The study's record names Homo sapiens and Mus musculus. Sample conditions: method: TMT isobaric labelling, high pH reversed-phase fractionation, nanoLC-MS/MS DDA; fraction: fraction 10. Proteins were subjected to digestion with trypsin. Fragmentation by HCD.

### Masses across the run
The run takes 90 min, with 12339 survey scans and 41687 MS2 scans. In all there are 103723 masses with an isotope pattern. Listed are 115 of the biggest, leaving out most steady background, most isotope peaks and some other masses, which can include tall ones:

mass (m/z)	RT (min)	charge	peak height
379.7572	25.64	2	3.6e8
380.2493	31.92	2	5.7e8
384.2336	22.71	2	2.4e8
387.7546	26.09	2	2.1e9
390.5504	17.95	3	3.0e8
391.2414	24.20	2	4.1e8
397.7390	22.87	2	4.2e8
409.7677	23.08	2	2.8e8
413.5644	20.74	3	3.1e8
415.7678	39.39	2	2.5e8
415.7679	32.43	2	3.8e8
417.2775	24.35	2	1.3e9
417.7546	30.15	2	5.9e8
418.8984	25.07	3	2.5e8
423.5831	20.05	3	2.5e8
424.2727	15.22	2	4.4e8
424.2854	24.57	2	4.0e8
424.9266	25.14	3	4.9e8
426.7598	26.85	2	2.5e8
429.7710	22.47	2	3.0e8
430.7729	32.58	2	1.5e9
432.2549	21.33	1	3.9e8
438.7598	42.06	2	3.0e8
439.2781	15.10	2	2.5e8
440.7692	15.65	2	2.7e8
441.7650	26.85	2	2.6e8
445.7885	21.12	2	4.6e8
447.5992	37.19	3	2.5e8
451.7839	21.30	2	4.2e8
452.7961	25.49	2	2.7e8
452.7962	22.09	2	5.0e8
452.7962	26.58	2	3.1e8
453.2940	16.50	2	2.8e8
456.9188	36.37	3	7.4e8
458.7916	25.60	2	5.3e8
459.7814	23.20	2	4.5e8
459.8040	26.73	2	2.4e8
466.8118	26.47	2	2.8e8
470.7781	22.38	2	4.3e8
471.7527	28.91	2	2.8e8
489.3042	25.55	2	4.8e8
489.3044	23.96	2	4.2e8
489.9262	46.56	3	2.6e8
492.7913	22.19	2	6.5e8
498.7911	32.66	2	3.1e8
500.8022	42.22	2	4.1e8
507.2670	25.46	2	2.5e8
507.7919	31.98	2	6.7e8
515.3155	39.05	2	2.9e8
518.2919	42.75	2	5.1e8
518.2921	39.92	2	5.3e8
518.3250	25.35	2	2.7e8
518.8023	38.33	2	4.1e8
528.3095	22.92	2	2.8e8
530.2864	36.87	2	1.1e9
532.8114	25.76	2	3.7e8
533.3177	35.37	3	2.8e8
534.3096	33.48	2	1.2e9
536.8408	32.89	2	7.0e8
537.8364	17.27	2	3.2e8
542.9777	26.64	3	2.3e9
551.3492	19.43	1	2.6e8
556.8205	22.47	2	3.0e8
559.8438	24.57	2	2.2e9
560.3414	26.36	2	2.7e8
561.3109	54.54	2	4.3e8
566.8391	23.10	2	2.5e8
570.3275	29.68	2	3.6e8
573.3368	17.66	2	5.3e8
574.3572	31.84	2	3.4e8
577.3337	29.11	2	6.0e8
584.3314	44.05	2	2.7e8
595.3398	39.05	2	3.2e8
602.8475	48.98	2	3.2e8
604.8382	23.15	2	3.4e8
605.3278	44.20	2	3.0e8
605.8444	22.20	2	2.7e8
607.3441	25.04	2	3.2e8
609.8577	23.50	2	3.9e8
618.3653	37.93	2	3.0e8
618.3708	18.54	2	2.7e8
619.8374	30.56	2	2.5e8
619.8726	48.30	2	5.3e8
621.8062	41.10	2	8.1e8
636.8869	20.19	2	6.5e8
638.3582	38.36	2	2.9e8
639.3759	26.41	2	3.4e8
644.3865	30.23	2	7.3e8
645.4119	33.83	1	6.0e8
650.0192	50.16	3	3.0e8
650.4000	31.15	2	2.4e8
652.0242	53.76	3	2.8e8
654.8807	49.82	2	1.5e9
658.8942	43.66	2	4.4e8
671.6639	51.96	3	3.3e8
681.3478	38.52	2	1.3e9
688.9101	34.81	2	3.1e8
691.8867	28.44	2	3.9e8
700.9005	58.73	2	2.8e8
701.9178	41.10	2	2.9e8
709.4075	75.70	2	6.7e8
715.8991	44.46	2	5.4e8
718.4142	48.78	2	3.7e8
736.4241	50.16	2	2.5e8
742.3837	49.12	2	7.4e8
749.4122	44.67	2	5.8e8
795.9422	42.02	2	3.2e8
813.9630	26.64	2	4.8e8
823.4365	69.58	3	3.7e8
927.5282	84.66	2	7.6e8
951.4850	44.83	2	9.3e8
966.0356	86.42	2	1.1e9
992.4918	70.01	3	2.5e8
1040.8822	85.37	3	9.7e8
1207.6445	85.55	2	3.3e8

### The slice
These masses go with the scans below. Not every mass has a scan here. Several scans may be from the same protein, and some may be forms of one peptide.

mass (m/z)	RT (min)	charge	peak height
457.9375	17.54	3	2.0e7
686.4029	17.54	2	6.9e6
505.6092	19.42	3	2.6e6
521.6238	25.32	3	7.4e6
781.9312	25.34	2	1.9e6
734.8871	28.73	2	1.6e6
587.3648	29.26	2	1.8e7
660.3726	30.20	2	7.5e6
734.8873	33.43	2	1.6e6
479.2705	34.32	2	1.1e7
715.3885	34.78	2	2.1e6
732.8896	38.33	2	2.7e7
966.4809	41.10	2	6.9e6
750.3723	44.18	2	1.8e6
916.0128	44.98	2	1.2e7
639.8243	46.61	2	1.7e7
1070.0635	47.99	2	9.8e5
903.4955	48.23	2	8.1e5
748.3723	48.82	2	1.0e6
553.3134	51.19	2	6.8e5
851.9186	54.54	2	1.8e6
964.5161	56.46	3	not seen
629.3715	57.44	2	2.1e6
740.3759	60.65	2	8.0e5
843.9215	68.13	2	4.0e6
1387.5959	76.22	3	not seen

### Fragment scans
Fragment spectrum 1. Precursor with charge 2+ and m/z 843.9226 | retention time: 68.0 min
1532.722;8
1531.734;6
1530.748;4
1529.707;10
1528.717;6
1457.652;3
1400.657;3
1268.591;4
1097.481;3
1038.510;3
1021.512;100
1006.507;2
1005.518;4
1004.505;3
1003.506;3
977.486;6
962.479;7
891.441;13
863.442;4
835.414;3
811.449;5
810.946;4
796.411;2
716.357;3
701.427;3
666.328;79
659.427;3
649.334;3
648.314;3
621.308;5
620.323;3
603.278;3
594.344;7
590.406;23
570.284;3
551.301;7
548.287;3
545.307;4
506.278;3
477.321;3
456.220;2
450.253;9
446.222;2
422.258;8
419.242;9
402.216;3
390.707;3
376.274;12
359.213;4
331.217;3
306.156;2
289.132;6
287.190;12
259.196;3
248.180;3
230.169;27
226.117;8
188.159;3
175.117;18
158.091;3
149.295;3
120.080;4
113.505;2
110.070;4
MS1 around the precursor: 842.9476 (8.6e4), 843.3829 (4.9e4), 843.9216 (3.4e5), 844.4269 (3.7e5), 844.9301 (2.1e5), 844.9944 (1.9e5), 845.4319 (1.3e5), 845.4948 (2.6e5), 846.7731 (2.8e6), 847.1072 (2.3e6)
Potential peptides:
1. (tmt)-GYTDPQFTELMR 99%
Protein: Citrate synthase, mitochondrial (Cs, Q9CZU6)
Matched peaks: 175.117: y1 | 306.156: y2 | 419.242: y3 | 548.287: y4 | 649.334: y5 | 796.411: y6 | 1021.512: y8 | 1400.657: y11 | 287.190: b1 | 450.253: b2 | 551.301: b3 | 666.328: b4 | 891.441: b6 | 1038.510: b7 | 1268.591: b9 | 158.091: y1-NH3 | 289.132: y2-NH3 | 402.216: y3-NH3 | 1003.506: y8-H2O | 1004.505: y8-NH3 | 648.314: b4-H2O | 259.196: a1 | 422.258: a2 | 863.442: a6 | 835.414: parent-NH3^2+ | 226.117: int PQ | 603.278: int PQFTE | 716.357: int PQFTEL | 120.080: immonium F | 230.169: cleaved tag

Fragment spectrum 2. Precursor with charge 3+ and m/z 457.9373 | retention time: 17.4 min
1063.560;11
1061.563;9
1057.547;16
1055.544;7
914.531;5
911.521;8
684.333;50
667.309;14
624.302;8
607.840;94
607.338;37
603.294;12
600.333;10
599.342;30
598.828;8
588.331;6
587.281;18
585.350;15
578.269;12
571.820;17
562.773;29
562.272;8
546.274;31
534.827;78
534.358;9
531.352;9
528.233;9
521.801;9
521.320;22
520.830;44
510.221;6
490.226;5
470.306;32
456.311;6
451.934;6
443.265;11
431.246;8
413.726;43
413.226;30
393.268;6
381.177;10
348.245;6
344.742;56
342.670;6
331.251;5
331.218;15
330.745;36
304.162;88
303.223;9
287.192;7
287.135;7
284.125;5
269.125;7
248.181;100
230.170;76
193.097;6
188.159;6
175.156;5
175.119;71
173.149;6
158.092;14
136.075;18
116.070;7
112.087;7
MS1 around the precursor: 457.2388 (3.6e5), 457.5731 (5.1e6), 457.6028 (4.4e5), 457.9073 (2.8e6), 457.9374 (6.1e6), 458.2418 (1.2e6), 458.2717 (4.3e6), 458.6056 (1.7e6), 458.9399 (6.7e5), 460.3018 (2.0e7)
Potential peptides:
1. (tmt)-TK(tmt)PPGEER 99%
Protein: PC4 and SFRS1-interacting protein (Psip1, Q99JF8)
Matched peaks: 175.119: y1 | 304.162: y2 | 490.226: y4 | 587.281: y5 | 684.333: y6 | 342.670: y6^2+ | 331.218: b1 | 344.742: b2^2+ | 393.268: b3^2+ | 470.306: b5^2+ | 534.827: b6^2+ | 599.342: b7^2+ | 158.092: y1-NH3 | 287.135: y2-NH3 | 667.309: y6-NH3 | 303.223: a1 | 451.934: parent-H2O^3+ | 284.125: int PGE | 381.177: int PPGE | 510.221: int PPGEE | 112.087: immonium R-NH3 | 230.170: cleaved tag

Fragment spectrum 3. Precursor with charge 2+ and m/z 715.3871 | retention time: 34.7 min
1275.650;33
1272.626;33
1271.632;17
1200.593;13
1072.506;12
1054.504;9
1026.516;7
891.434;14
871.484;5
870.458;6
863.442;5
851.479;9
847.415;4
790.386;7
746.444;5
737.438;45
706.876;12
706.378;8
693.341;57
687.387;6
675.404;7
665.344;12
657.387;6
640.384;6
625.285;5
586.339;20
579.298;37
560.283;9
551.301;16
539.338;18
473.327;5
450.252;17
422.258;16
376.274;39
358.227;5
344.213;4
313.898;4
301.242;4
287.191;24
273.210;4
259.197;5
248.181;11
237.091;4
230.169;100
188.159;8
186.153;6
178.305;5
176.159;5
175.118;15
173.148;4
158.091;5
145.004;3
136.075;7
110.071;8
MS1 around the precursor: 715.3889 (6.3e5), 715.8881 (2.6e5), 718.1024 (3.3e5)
Potential peptides:
1. (tmt)-GYENPTYK(tmt) 99%
Protein: Amyloid-beta precursor protein (App, P12023) (or a close relative)
Matched peaks: 376.274: y1 | 539.338: y2 | 640.384: y3 | 737.438: y4 | 851.479: y5 | 287.191: b1 | 450.252: b2 | 579.298: b3 | 693.341: b4 | 790.386: b5 | 891.434: b6 | 1054.504: b7 | 259.197: a1 | 422.258: a2 | 551.301: a3 | 665.344: a4 | 863.442: a6 | 706.378: parent-H2O^2+ | 706.876: parent-NH3^2+ | 136.075: immonium Y | 230.169: cleaved tag

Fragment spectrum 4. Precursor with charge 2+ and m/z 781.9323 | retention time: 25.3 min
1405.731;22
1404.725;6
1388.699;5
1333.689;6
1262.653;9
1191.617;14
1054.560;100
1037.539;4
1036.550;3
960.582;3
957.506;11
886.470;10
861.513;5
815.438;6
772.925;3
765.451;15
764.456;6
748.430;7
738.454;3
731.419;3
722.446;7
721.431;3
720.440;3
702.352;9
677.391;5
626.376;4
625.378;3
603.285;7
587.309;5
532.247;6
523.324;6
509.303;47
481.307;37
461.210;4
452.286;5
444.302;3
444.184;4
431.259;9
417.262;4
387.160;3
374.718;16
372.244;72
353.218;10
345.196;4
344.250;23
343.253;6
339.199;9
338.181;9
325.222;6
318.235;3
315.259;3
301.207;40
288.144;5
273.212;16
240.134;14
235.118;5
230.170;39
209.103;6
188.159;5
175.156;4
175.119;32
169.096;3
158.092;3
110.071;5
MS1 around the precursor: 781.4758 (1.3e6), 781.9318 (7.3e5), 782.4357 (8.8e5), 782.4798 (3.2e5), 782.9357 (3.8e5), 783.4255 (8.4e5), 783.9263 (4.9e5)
Potential peptides:
1. (tmt)-AAHPAAIVAAGGGDR 99%
Protein: A-kinase anchoring protein 17A (Akap17a, A0AAA9WW07)
Matched peaks: 175.119: y1 | 461.210: y5 | 532.247: y6 | 603.285: y7 | 702.352: y8 | 815.438: y9 | 886.470: y10 | 957.506: y11 | 1054.560: y12 | 1191.617: y13 | 1262.653: y14 | 301.207: b1 | 372.244: b2 | 509.303: b3 | 677.391: b5 | 748.430: b6 | 861.513: b7 | 431.259: b7^2+ | 960.582: b8 | 158.092: y1-NH3 | 387.160: y4-NH3 | 444.184: y5-NH3 | 1036.550: y12-H2O | 1037.539: y12-NH3 | 587.309: y13-H2O^2+ | 273.212: a1 | 344.250: a2 | 481.307: a3 | 772.925: parent-H2O^2+ | 169.096: int PA | 209.103: int AH | 235.118: int HP | 240.134: int PAA | 353.218: int PAAI | 452.286: int PAAIV | 523.324: int PAAIVA | 110.071: immonium H | 230.170: cleaved tag

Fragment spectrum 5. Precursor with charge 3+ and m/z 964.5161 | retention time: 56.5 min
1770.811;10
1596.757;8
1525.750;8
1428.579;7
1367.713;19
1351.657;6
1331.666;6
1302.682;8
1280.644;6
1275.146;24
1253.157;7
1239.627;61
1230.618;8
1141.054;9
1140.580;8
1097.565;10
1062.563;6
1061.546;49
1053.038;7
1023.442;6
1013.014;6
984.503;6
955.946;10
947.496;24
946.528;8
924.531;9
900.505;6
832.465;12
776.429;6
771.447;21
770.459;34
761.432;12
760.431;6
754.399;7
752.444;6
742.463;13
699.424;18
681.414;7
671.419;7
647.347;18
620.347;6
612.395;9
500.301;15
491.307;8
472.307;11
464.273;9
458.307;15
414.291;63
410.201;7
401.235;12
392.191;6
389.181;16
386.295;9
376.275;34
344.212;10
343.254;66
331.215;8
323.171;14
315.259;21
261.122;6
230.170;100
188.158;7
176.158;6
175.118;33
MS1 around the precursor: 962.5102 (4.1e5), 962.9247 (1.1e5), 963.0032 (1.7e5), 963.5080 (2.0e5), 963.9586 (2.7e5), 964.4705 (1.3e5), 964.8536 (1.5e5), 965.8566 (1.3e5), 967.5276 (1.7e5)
Potential peptides:
1. (tmt)-LAPTSAPGPASVASSASGPERPSEAVLR 90%
Protein: A-kinase anchoring protein 17A (Akap17a, A0AAA9WW07)
Matched peaks: 175.118: y1 | 458.307: y4 | 771.447: y7 | 464.273: y8^2+ | 984.503: y20^2+ | 1013.014: y21^2+ | 1061.546: y22^2+ | 1140.580: y24^2+ | 1239.627: y26^2+ | 1275.146: y27^2+ | 343.254: b1 | 414.291: b2 | 612.395: b4 | 699.424: b5 | 770.459: b6 | 924.531: b8 | 1253.157: b25^2+ | 1302.682: b26^2+ | 754.399: y7-NH3 | 1280.644: y12-NH3 | 1525.750: y15-NH3 | 1053.038: y22-NH3^2+ | 1230.618: y26-H2O^2+ | 681.414: b5-H2O | 752.444: b6-H2O | 315.259: a1 | 386.295: a2 | 742.463: a6 | 323.171: int APGP | 410.201: int PGPAS | 230.170: cleaved tag

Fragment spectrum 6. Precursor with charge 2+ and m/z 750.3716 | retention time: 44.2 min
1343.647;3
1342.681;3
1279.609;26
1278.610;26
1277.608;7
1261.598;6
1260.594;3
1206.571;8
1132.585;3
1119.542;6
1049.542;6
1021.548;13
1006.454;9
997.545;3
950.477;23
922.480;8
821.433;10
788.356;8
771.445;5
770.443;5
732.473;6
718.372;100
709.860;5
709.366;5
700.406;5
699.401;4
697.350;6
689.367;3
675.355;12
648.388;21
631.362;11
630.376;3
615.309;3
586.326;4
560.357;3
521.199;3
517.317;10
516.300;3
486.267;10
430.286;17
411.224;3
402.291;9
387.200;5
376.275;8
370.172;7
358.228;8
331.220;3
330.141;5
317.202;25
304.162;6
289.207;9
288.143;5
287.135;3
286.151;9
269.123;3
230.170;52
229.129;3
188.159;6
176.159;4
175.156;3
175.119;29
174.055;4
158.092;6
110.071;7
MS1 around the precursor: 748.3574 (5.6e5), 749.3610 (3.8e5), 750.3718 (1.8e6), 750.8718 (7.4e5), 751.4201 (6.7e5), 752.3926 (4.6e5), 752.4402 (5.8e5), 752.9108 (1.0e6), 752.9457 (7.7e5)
Potential peptides:
1. (tmt)-SISNW(kyn)EVM(ox)ER 90%
Protein: A-kinase anchoring protein 17A (Akap17a, A0AAA9WW07)
Matched peaks: 175.119: y1 | 304.162: y2 | 317.202: b1 | 430.286: b2 | 517.317: b3 | 631.362: b4 | 821.433: b5 | 950.477: b6 | 1049.542: b7 | 158.092: y1-NH3 | 286.151: y2-H2O | 287.135: y2-NH3 | 387.200: y3-CH4SO | 486.267: y4-CH4SO | 615.309: y5-CH4SO | 1006.454: y8-CH4SO | 1119.542: y9-CH4SO | 1132.585: b8-CH4SO | 289.207: a1 | 402.291: a2 | 922.480: a6 | 1021.548: a7 | 718.372: parent-CH4SO^2+ | 521.199: int SNW(kyn)E | 230.170: cleaved tag

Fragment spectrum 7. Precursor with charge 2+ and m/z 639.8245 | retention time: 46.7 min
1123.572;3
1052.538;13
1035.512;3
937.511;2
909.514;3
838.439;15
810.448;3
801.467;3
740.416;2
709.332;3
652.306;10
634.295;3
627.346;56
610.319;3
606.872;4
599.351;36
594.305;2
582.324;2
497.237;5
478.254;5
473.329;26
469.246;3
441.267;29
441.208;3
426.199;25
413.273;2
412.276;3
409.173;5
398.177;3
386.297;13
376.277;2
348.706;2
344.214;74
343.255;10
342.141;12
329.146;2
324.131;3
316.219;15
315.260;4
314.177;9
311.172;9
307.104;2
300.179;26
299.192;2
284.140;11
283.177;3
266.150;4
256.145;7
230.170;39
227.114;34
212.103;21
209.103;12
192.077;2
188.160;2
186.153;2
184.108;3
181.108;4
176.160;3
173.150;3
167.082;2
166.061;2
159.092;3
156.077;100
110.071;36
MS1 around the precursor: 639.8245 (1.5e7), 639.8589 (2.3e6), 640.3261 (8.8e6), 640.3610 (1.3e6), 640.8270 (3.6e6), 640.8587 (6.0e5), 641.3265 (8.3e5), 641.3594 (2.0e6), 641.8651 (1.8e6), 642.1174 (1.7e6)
Potential peptides:
1. (tmt)-NPWPNVDAH 99%
Protein: Citrate synthase, mitochondrial (Cs, Q9CZU6)
Matched peaks: 156.077: y1 | 227.114: y2 | 342.141: y3 | 441.208: y4 | 652.306: y6 | 344.214: b1 | 441.267: b2 | 627.346: b3 | 838.439: b5 | 937.511: b6 | 1052.538: b7 | 1123.572: b8 | 209.103: y2-H2O | 324.131: y3-H2O | 212.103: y4-H2O^2+ | 634.295: y6-H2O | 610.319: b3-NH3 | 1035.512: b7-NH3 | 316.219: a1 | 413.273: a2 | 599.351: a3 | 810.448: a5 | 909.514: a6 | 256.145: int PW-CO | 284.140: int PW | 311.172: int PNV | 329.146: int NVD | 426.199: int PNVD | 497.237: int PNVDA | 594.305: int PWPNV | 709.332: int PWPNVD | 110.071: immonium H | 159.092: immonium W | 230.170: cleaved tag

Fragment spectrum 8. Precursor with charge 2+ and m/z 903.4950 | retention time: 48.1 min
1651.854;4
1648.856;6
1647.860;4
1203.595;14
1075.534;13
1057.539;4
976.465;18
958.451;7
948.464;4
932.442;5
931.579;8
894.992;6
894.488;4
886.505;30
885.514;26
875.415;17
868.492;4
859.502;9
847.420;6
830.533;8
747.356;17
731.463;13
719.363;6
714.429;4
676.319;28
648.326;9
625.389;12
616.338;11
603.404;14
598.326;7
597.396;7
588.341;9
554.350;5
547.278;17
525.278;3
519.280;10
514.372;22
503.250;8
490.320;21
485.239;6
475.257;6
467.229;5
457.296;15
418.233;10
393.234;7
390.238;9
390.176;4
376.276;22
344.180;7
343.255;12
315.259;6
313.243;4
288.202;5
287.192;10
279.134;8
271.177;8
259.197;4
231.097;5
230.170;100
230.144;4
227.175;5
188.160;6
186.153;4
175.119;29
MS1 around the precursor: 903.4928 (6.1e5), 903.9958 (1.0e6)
Potential peptides:
1. (tmt)-GMEEAQTVQLNK(tmt) 99%
Protein: Vacuolar protein sorting-associated protein 37B (Vps37b, Q8R0J7)
Matched peaks: 376.276: y1 | 490.320: y2 | 603.404: y3 | 731.463: y4 | 830.533: y5 | 931.579: y6 | 287.192: b1 | 418.233: b2 | 547.278: b3 | 676.319: b4 | 747.356: b5 | 875.415: b6 | 976.465: b7 | 1075.534: b8 | 1203.595: b9 | 958.451: b7-H2O | 259.197: a1 | 390.238: a2 | 519.280: a3 | 648.326: a4 | 719.363: a5 | 847.420: a6 | 948.464: a7 | 894.488: parent-H2O^2+ | 894.992: parent-NH3^2+ | 230.170: cleaved tag

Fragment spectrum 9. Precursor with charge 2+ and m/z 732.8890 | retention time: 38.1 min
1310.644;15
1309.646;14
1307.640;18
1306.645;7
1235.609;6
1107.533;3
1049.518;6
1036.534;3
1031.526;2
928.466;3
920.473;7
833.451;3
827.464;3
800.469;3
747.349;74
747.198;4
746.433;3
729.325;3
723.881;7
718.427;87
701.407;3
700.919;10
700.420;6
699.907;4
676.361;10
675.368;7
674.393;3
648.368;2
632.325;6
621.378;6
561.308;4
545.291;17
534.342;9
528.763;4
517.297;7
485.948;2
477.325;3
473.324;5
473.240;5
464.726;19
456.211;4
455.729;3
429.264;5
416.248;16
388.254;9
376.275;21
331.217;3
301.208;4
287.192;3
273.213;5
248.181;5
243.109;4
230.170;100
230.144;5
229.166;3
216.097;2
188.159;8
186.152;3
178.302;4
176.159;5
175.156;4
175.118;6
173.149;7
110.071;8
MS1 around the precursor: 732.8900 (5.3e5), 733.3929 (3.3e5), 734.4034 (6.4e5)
Potential peptides:
1. (tmt)-WESDPSGTK(tmt) 99%
Protein: Amyloid-beta precursor protein (App, P12023)
Matched peaks: 376.275: y1 | 477.325: y2 | 534.342: y3 | 621.378: y4 | 718.427: y5 | 833.451: y6 | 920.473: y7 | 1049.518: y8 | 416.248: b1 | 545.291: b2 | 632.325: b3 | 747.349: b4 | 700.420: y5-H2O | 701.407: y5-NH3 | 1031.526: y8-H2O | 388.254: a1 | 517.297: a2 | 723.881: parent-H2O^2+ | 230.170: cleaved tag

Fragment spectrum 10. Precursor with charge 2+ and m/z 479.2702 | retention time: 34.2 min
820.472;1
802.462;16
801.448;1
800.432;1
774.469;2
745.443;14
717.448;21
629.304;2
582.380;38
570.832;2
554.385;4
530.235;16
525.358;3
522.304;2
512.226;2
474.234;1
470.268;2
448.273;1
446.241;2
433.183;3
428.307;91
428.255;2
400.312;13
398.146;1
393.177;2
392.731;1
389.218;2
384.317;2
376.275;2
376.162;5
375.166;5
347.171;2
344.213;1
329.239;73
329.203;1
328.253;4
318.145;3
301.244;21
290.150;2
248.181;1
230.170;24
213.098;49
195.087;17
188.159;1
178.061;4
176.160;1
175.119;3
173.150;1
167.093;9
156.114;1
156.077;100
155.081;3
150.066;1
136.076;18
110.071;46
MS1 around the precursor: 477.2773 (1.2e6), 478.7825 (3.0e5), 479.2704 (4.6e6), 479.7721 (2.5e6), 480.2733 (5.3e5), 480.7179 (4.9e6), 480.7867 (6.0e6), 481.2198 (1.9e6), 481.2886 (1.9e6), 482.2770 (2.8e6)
Potential peptides:
1. (tmt)-VVPGYGH 99%
Protein: Citrate synthase, mitochondrial (Cs, Q9CZU6)
Matched peaks: 156.077: y1 | 213.098: y2 | 376.162: y3 | 433.183: y4 | 530.235: y5 | 629.304: y6 | 329.239: b1 | 428.307: b2 | 525.358: b3 | 582.380: b4 | 745.443: b5 | 802.462: b6 | 195.087: y2-H2O | 301.244: a1 | 400.312: a2 | 554.385: a4 | 717.448: a5 | 774.469: a6 | 470.268: parent-H2O^2+ | 155.081: int PG | 318.145: int PGY | 375.166: int PGYG | 110.071: immonium H | 136.076: immonium Y | 230.170: cleaved tag

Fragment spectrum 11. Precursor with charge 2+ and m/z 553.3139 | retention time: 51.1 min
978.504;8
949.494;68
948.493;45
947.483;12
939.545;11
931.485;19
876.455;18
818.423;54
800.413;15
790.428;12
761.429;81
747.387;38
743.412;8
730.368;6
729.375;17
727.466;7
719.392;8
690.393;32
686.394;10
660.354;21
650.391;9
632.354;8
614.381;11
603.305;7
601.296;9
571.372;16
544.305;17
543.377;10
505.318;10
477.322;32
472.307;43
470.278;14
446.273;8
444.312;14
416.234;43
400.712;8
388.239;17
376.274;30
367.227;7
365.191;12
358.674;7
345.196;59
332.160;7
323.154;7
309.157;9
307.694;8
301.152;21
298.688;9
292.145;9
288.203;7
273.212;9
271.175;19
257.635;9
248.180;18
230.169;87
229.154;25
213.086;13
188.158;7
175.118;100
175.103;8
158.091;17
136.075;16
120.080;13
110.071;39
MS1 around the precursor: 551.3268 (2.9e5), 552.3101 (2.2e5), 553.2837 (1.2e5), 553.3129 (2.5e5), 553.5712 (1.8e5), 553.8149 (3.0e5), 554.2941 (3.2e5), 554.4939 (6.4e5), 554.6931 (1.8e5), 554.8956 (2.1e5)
Potential peptides:
1. (tmt)-DAPFSALR 99%
Protein: A-kinase anchoring protein 17A (Akap17a, A0AAA9WW07)
Matched peaks: 175.118: y1 | 288.203: y2 | 446.273: y4 | 690.393: y6 | 761.429: y7 | 345.196: b1 | 416.234: b2 | 660.354: b4 | 747.387: b5 | 818.423: b6 | 158.091: y1-NH3 | 271.175: y2-NH3 | 743.412: y7-H2O | 729.375: b5-H2O | 800.413: b6-H2O | 388.239: a2 | 719.392: a5 | 790.428: a6 | 544.305: parent-H2O^2+ | 332.160: int PFS | 120.080: immonium F | 230.169: cleaved tag

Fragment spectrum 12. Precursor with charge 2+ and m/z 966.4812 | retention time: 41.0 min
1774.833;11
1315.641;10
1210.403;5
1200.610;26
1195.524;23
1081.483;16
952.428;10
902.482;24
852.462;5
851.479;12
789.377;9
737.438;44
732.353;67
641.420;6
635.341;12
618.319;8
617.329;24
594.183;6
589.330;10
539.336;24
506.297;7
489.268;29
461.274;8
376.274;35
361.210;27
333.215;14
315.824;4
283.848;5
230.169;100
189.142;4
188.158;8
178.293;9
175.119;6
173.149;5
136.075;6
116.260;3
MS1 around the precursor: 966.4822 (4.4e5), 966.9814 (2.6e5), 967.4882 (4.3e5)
Relative to scan 3, this peptide measures about 502.19 Da heavier. The peaks in common include scan 3's y1, y2, y4 and y5. Shifted by that mass: that scan's b1 to 789.377 (b5 here), b2 to 952.428 (b6 here), b3 to 1081.483 (b7 here), b4 to 1195.524 (b8 here).
Potential peptides:
1. (tmt)-MQQN(deam)GYENPTYK(tmt) 99%
Protein: Amyloid-beta precursor protein (App, P12023)
Matched peaks: 376.274: y1 | 539.336: y2 | 737.438: y4 | 851.479: y5 | 1200.610: y8 | 1315.641: y9 | 361.210: b1 | 489.268: b2 | 617.329: b3 | 732.353: b4 | 789.377: b5 | 952.428: b6 | 1081.483: b7 | 1195.524: b8 | 333.215: a1 | 461.274: a2 | 589.330: a3 | 136.075: immonium Y | 230.169: cleaved tag

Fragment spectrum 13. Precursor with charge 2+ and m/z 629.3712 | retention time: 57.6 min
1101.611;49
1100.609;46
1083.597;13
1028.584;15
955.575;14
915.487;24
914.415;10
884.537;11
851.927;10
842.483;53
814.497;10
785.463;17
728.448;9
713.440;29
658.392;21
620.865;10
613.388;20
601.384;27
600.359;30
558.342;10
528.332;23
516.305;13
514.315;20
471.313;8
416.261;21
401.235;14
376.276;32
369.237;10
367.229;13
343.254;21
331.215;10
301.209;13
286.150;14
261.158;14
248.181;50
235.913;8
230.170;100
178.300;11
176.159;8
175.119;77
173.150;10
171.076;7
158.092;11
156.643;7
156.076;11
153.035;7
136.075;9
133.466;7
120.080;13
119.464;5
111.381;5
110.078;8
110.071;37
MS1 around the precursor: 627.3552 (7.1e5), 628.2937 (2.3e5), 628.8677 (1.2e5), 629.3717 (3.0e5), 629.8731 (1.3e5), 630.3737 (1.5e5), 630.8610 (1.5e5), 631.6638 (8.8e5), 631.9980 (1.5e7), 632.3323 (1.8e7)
Potential peptides:
1. (tmt)-LQELELQR 98%
Protein: A-kinase anchoring protein 17A (Akap17a, A0AAA9WW07)
Matched peaks: 175.119: y1 | 416.261: y3 | 658.392: y5 | 915.487: y7 | 343.254: b1 | 471.313: b2 | 600.359: b3 | 713.440: b4 | 842.483: b5 | 955.575: b6 | 158.092: y1-NH3 | 286.150: y2-NH3 | 620.865: parent-NH3^2+ | 230.170: cleaved tag

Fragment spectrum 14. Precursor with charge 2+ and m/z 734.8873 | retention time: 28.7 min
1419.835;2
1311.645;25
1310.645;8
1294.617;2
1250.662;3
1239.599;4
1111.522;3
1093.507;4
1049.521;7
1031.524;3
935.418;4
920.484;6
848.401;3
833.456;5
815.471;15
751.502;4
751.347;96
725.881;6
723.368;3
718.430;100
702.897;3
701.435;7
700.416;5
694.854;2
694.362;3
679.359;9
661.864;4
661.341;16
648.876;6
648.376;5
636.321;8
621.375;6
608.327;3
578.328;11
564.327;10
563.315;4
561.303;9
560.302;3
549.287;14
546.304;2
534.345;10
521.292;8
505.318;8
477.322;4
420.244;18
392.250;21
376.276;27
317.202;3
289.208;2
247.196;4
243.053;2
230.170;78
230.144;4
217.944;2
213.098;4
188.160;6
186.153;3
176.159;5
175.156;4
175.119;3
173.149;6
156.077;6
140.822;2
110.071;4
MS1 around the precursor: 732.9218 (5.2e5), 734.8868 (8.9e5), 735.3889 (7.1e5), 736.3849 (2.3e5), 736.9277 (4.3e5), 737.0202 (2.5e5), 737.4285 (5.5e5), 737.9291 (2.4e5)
Relative to scan 9, the neutral mass is about 4.00 Da heavier. Shared peaks include scan 9's y1, y2, y3, y4, y5, y6, y7 and y8. Shifted by that mass: scan 9's b1 to 420.244, b2 to 549.287, b3 to 636.321, b4 to 751.347.
Potential peptides:
1. (tmt)-W(kyn)ESDPSGTK(tmt) 90%
Protein: Amyloid-beta precursor protein (App, P12023)
Matched peaks: 376.276: y1 | 477.322: y2 | 534.345: y3 | 621.375: y4 | 718.430: y5 | 833.456: y6 | 920.484: y7 | 1049.521: y8 | 420.244: b1 | 549.287: b2 | 636.321: b3 | 751.347: b4 | 848.401: b5 | 935.418: b6 | 1093.507: b8 | 700.416: y5-H2O | 1031.524: y8-H2O | 392.250: a1 | 521.292: a2 | 608.327: a3 | 725.881: parent-H2O^2+ | 230.170: cleaved tag

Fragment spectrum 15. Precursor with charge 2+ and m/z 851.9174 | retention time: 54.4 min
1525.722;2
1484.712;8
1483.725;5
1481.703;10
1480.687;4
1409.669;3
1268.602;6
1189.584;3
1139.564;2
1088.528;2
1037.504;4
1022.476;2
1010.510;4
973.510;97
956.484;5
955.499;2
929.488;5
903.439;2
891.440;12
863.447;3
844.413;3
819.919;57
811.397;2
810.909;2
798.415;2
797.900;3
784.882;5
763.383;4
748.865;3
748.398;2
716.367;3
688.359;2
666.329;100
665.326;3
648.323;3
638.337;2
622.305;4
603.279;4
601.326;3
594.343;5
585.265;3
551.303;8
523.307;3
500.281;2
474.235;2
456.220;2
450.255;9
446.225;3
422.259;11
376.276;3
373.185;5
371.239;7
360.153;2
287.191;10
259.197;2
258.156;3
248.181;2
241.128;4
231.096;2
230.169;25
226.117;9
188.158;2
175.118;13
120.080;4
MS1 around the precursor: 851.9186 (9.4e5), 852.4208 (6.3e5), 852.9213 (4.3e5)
Relative to scan 1, this peptide measures about 15.99 Da heavier. Shared peaks include that scan's b1, b2, b3, b4, b6, b9 and y1. Moved by the same mass: that scan's y5 to 665.326, y8 to 1037.504.
Potential peptides:
1. (tmt)-GYTDPQFTELM(ox)R 99%
Protein: Citrate synthase, mitochondrial (Cs, Q9CZU6)
Matched peaks: 175.118: y1 | 665.326: y5 | 1037.504: y8 | 287.191: b1 | 450.255: b2 | 551.303: b3 | 666.329: b4 | 763.383: b5 | 891.440: b6 | 1139.564: b8 | 1268.602: b9 | 258.156: y2-CH4SO | 371.239: y3-CH4SO | 500.281: y4-CH4SO | 601.326: y5-CH4SO | 748.398: y6-CH4SO | 973.510: y8-CH4SO | 1189.584: y10-CH4SO | 648.323: b4-H2O | 259.197: a1 | 422.259: a2 | 523.307: a3 | 638.337: a4 | 863.447: a6 | 819.919: parent-CH4SO^2+ | 373.185: int PQF | 474.235: int PQFT | 603.279: int PQFTE | 120.080: immonium F | 230.169: cleaved tag

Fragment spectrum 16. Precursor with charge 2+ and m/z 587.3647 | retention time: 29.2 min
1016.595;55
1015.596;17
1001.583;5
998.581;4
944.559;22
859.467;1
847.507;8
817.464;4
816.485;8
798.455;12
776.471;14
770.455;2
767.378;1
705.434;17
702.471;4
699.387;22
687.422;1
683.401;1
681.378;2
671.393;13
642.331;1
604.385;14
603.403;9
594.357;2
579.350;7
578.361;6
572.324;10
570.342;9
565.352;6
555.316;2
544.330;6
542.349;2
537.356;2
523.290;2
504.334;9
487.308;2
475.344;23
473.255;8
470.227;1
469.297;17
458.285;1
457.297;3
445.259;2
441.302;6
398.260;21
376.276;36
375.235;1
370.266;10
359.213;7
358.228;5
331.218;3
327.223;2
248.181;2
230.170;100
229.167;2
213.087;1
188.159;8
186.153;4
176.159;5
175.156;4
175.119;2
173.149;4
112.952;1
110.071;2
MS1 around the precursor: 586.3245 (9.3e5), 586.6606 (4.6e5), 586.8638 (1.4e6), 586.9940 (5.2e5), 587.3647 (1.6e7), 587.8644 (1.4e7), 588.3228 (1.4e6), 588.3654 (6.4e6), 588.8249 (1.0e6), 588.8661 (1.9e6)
Potential peptides:
1. (tmt)-PAATEVK(tmt) 99%
Protein: PC4 and SFRS1-interacting protein (Psip1, Q99JF8)
Matched peaks: 376.276: y1 | 475.344: y2 | 604.385: y3 | 705.434: y4 | 776.471: y5 | 847.507: y6 | 327.223: b1 | 398.260: b2 | 469.297: b3 | 570.342: b4 | 699.387: b5 | 798.455: b6 | 687.422: y4-H2O | 681.378: b5-H2O | 370.266: a2 | 441.302: a3 | 542.349: a4 | 671.393: a5 | 578.361: parent-H2O^2+ | 230.170: cleaved tag

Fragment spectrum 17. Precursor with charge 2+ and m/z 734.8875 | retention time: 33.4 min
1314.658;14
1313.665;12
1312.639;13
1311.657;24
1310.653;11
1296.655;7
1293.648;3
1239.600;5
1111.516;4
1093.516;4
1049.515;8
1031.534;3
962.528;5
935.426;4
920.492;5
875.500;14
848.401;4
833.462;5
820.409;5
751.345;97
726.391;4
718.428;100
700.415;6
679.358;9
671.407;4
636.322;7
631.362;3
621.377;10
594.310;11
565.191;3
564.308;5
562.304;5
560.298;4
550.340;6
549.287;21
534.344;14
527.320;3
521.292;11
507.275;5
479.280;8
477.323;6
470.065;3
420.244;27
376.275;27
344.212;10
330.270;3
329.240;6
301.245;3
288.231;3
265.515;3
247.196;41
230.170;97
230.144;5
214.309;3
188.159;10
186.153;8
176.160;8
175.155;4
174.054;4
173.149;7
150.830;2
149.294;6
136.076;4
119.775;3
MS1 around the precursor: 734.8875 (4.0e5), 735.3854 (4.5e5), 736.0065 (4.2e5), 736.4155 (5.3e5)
Same precursor as scan 14, but 5 min later. The peaks in common include that scan's b6, y1, y2, y3, y4, y5, y6 and y7.
Potential peptides:
1. (tmt)-W(kyn)ESDPSGTK(tmt) 90%
Protein: Amyloid-beta precursor protein (App, P12023)
Matched peaks: 376.275: y1 | 477.323: y2 | 534.344: y3 | 621.377: y4 | 718.428: y5 | 833.462: y6 | 920.492: y7 | 420.244: b1 | 549.287: b2 | 636.322: b3 | 751.345: b4 | 848.401: b5 | 935.426: b6 | 700.415: y5-H2O | 521.292: a2 | 820.409: a5 | 230.170: cleaved tag

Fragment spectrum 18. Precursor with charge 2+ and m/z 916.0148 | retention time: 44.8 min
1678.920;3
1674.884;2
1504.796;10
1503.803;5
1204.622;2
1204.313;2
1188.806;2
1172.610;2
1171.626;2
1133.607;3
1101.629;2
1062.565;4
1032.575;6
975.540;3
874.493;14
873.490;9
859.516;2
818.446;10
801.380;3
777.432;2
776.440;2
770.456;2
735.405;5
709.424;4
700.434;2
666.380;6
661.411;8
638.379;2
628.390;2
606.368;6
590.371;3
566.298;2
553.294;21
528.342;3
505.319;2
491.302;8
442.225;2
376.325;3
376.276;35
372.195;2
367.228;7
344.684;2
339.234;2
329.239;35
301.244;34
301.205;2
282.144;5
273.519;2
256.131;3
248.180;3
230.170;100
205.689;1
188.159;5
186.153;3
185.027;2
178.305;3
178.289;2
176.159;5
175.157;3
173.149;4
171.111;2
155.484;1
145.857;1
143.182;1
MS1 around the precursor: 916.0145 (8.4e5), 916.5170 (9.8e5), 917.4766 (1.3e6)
Potential peptides:
1. (tmt)-VPTTAASTPDAVDK(tmt) 99%
Protein: a variant or close relative of Amyloid-beta precursor protein (App, P12023)
Matched peaks: 376.276: y1 | 491.302: y2 | 590.371: y3 | 661.411: y4 | 776.440: y5 | 873.490: y6 | 329.239: b1 | 628.390: b4 | 770.456: b6 | 301.244: a1 | 230.170: cleaved tag

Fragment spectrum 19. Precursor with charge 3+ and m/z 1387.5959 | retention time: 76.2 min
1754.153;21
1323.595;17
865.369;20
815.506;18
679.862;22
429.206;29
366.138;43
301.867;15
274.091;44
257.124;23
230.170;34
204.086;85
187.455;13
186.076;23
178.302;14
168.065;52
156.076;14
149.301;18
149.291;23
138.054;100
Potential peptides: unknown

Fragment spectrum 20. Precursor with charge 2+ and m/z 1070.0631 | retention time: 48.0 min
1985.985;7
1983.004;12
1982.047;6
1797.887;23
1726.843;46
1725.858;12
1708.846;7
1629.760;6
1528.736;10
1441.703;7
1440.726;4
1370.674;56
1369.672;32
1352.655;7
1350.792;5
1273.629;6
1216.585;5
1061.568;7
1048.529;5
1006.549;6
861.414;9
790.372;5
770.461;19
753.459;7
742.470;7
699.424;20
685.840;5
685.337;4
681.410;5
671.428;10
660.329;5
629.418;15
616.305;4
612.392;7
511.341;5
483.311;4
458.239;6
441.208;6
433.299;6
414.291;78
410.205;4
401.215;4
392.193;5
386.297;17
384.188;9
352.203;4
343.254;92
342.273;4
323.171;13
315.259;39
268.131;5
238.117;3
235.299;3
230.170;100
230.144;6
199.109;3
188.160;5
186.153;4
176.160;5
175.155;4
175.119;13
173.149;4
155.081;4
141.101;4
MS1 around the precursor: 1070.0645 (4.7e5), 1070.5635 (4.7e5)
Compared with scan 5, the neutral mass is about 752.41 Da lighter. The peaks in common include scan 5's b1, b2, b4, b5, b6 and y1. Shifted by that mass, divided by the ion's charge: that scan's y22^2+ to 685.337 (y15^2+ here).
Potential peptides:
1. (tmt)-LAPTSAPGPASVASSASGPER 99%
Protein: A-kinase anchoring protein 17A (Akap17a, A0AAA9WW07)
Matched peaks: 175.119: y1 | 401.215: y3 | 458.239: y4 | 616.305: y6 | 790.372: y8 | 861.414: y9 | 1369.672: y15 | 685.337: y15^2+ | 1440.726: y16 | 1725.858: y19 | 343.254: b1 | 414.291: b2 | 511.341: b3 | 612.392: b4 | 699.424: b5 | 770.461: b6 | 384.188: y3-NH3 | 441.208: y4-NH3 | 1352.655: y15-NH3 | 681.410: b5-H2O | 315.259: a1 | 386.297: a2 | 671.428: a5 | 742.470: a6 | 1061.568: parent-NH3^2+ | 155.081: int PG | 199.109: int PT | 323.171: int APGP | 410.205: int PGPAS | 230.170: cleaved tag | 685.840: y15^2+ isotope

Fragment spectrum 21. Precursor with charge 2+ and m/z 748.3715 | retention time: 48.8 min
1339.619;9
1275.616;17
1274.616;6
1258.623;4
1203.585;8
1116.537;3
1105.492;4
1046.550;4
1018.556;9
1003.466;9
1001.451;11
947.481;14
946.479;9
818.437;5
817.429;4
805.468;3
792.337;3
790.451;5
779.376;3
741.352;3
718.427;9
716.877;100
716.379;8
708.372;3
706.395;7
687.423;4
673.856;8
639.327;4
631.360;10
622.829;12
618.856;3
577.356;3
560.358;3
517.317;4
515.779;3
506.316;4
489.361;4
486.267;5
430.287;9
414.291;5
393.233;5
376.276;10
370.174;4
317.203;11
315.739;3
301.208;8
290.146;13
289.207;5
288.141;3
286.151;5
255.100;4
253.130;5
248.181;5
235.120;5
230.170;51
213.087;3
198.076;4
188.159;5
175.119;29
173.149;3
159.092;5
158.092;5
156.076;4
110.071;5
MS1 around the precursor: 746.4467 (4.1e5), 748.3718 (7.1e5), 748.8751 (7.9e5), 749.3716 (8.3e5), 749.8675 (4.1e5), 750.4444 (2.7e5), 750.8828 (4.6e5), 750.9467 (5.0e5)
Against scan 6, the neutral mass is about 4.00 Da lighter. The peaks in common include scan 6's b1, b2, b3, b4 and y1. Moved by the same mass: that scan's b5 to 817.429, b6 to 946.479.
Potential peptides:
1. (tmt)-SISNWEVM(ox)ER 99%
Protein: A-kinase anchoring protein 17A (Akap17a, A0AAA9WW07)
Matched peaks: 175.119: y1 | 317.203: b1 | 430.287: b2 | 517.317: b3 | 631.360: b4 | 817.429: b5 | 946.479: b6 | 158.092: y1-NH3 | 286.151: y2-H2O | 486.267: y4-CH4SO | 289.207: a1 | 716.379: parent-CH4SO^2+ | 159.092: immonium W | 230.170: cleaved tag

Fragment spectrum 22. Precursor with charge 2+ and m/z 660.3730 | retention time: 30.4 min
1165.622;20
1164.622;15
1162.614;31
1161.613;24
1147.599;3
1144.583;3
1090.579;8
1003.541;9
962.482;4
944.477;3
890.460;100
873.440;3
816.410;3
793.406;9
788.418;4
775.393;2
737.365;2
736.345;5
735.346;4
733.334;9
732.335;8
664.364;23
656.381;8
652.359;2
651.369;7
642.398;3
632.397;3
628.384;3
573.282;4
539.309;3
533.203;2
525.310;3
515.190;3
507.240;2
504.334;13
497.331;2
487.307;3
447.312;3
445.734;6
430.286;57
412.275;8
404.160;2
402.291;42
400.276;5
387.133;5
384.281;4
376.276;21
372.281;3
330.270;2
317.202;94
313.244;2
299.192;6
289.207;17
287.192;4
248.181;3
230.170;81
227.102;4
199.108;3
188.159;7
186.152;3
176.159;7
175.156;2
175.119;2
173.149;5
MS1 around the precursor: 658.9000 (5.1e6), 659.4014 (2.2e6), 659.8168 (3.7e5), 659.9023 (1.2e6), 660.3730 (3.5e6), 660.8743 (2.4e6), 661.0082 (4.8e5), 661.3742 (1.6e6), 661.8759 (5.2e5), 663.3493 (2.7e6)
Potential peptides:
1. (tmt)-SIPEC(cam)QK(tmt) 99%
Protein: Citrate synthase, mitochondrial (Cs, Q9CZU6)
Matched peaks: 376.276: y1 | 504.334: y2 | 664.364: y3 | 793.406: y4 | 890.460: y5 | 445.734: y5^2+ | 1003.541: y6 | 317.202: b1 | 430.286: b2 | 656.381: b4 | 816.410: b5 | 944.477: b6 | 487.307: y2-NH3 | 775.393: y4-H2O | 873.440: y5-NH3 | 412.275: b2-H2O | 289.207: a1 | 402.291: a2 | 628.384: a4 | 788.418: a5 | 651.369: parent-H2O^2+ | 199.108: int PE-CO | 227.102: int PE | 387.133: int PEC(cam) | 515.190: int PEC(cam)Q | 230.170: cleaved tag

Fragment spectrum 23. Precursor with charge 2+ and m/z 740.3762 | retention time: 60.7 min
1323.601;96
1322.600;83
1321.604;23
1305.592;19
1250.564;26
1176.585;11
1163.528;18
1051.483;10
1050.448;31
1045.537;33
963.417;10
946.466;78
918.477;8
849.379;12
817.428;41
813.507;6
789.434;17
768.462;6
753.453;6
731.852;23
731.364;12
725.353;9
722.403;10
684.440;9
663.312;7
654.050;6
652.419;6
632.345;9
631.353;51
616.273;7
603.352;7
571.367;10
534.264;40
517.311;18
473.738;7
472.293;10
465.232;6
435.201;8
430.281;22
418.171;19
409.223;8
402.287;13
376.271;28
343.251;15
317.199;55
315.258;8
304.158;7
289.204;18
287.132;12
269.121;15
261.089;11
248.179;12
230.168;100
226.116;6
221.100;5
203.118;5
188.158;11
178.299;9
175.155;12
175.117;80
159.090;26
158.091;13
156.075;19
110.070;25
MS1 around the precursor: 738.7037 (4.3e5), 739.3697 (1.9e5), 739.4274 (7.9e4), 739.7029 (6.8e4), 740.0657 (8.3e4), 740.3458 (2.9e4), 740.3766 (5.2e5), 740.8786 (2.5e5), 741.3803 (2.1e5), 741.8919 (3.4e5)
Compared with scan 21, this peptide measures about 15.99 Da lighter. Shared peaks include that scan's b1, b2, b3, b4, b5, b6 and y1.
Potential peptides:
1. (tmt)-SISNWEVMER 99%
Protein: A-kinase anchoring protein 17A (Akap17a, A0AAA9WW07)
Matched peaks: 175.117: y1 | 304.158: y2 | 435.201: y3 | 534.264: y4 | 663.312: y5 | 849.379: y6 | 963.417: y7 | 1050.448: y8 | 1163.528: y9 | 317.199: b1 | 430.281: b2 | 517.311: b3 | 631.353: b4 | 817.428: b5 | 946.466: b6 | 1045.537: b7 | 1176.585: b8 | 158.091: y1-NH3 | 287.132: y2-NH3 | 418.171: y3-NH3 | 289.204: a1 | 402.287: a2 | 789.434: a5 | 918.477: a6 | 731.364: parent-H2O^2+ | 731.852: parent-NH3^2+ | 261.089: int ME | 159.090: immonium W | 230.168: cleaved tag

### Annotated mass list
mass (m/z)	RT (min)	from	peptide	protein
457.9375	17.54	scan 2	(tmt)-TK(tmt)PPGEER	Psip1
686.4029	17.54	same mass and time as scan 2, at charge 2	(tmt)-TK(tmt)PPGEER	Psip1
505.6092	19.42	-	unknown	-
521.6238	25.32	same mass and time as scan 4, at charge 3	(tmt)-AAHPAAIVAAGGGDR	Akap17a
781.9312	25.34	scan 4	(tmt)-AAHPAAIVAAGGGDR	Akap17a
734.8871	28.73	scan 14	(tmt)-W(kyn)ESDPSGTK(tmt)	App
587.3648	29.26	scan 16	(tmt)-PAATEVK(tmt)	Psip1
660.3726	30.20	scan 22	(tmt)-SIPEC(cam)QK(tmt)	Cs
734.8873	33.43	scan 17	(tmt)-W(kyn)ESDPSGTK(tmt)	App
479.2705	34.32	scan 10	(tmt)-VVPGYGH	Cs
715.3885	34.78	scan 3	(tmt)-GYENPTYK(tmt)	App (or a close relative)
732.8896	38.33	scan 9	(tmt)-WESDPSGTK(tmt)	App
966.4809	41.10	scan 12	(tmt)-MQQN(deam)GYENPTYK(tmt)	App
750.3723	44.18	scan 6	(tmt)-SISNW(kyn)EVM(ox)ER	Akap17a
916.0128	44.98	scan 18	(tmt)-VPTTAASTPDAVDK(tmt)	a variant or close relative of App
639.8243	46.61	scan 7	(tmt)-NPWPNVDAH	Cs
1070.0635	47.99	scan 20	(tmt)-LAPTSAPGPASVASSASGPER	Akap17a
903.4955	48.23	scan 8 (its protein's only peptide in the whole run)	(tmt)-GMEEAQTVQLNK(tmt)	Vps37b (rests on one peptide)
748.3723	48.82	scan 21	(tmt)-SISNWEVM(ox)ER	Akap17a
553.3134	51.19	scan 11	(tmt)-DAPFSALR	Akap17a
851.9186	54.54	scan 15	(tmt)-GYTDPQFTELM(ox)R	Cs
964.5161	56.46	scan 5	(tmt)-LAPTSAPGPASVASSASGPERPSEAVLR	Akap17a
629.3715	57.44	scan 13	(tmt)-LQELELQR	Akap17a
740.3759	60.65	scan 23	(tmt)-SISNWEVMER	Akap17a
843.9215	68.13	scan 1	(tmt)-GYTDPQFTELMR	Cs
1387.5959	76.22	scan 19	unknown	-

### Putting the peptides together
- Scans 1, 7, 10, 15 and 22: 4 peptides of Citrate synthase, mitochondrial (Cs, Q9CZU6). These scans cover residues 97-103, 245-256, 341-347 and 396-404 of its 464 residues.
- Scans 2 and 16: 2 peptides of PC4 and SFRS1-interacting protein (Psip1, Q99JF8). These scans cover residues 182-188 and 508-515 of its 528 residues.
- Scans 3, 9, 12, 14, 17 and 18: 4 peptides of Amyloid-beta precursor protein (App, P12023) or of its close relatives.
- Scans 4, 5, 6, 11, 13, 20, 21 and 23: 6 peptides of A-kinase anchoring protein 17A (Akap17a, A0AAA9WW07). These scans cover residues 45-54, 63-70, 204-231, 334-341 and 631-645 of its 717 residues.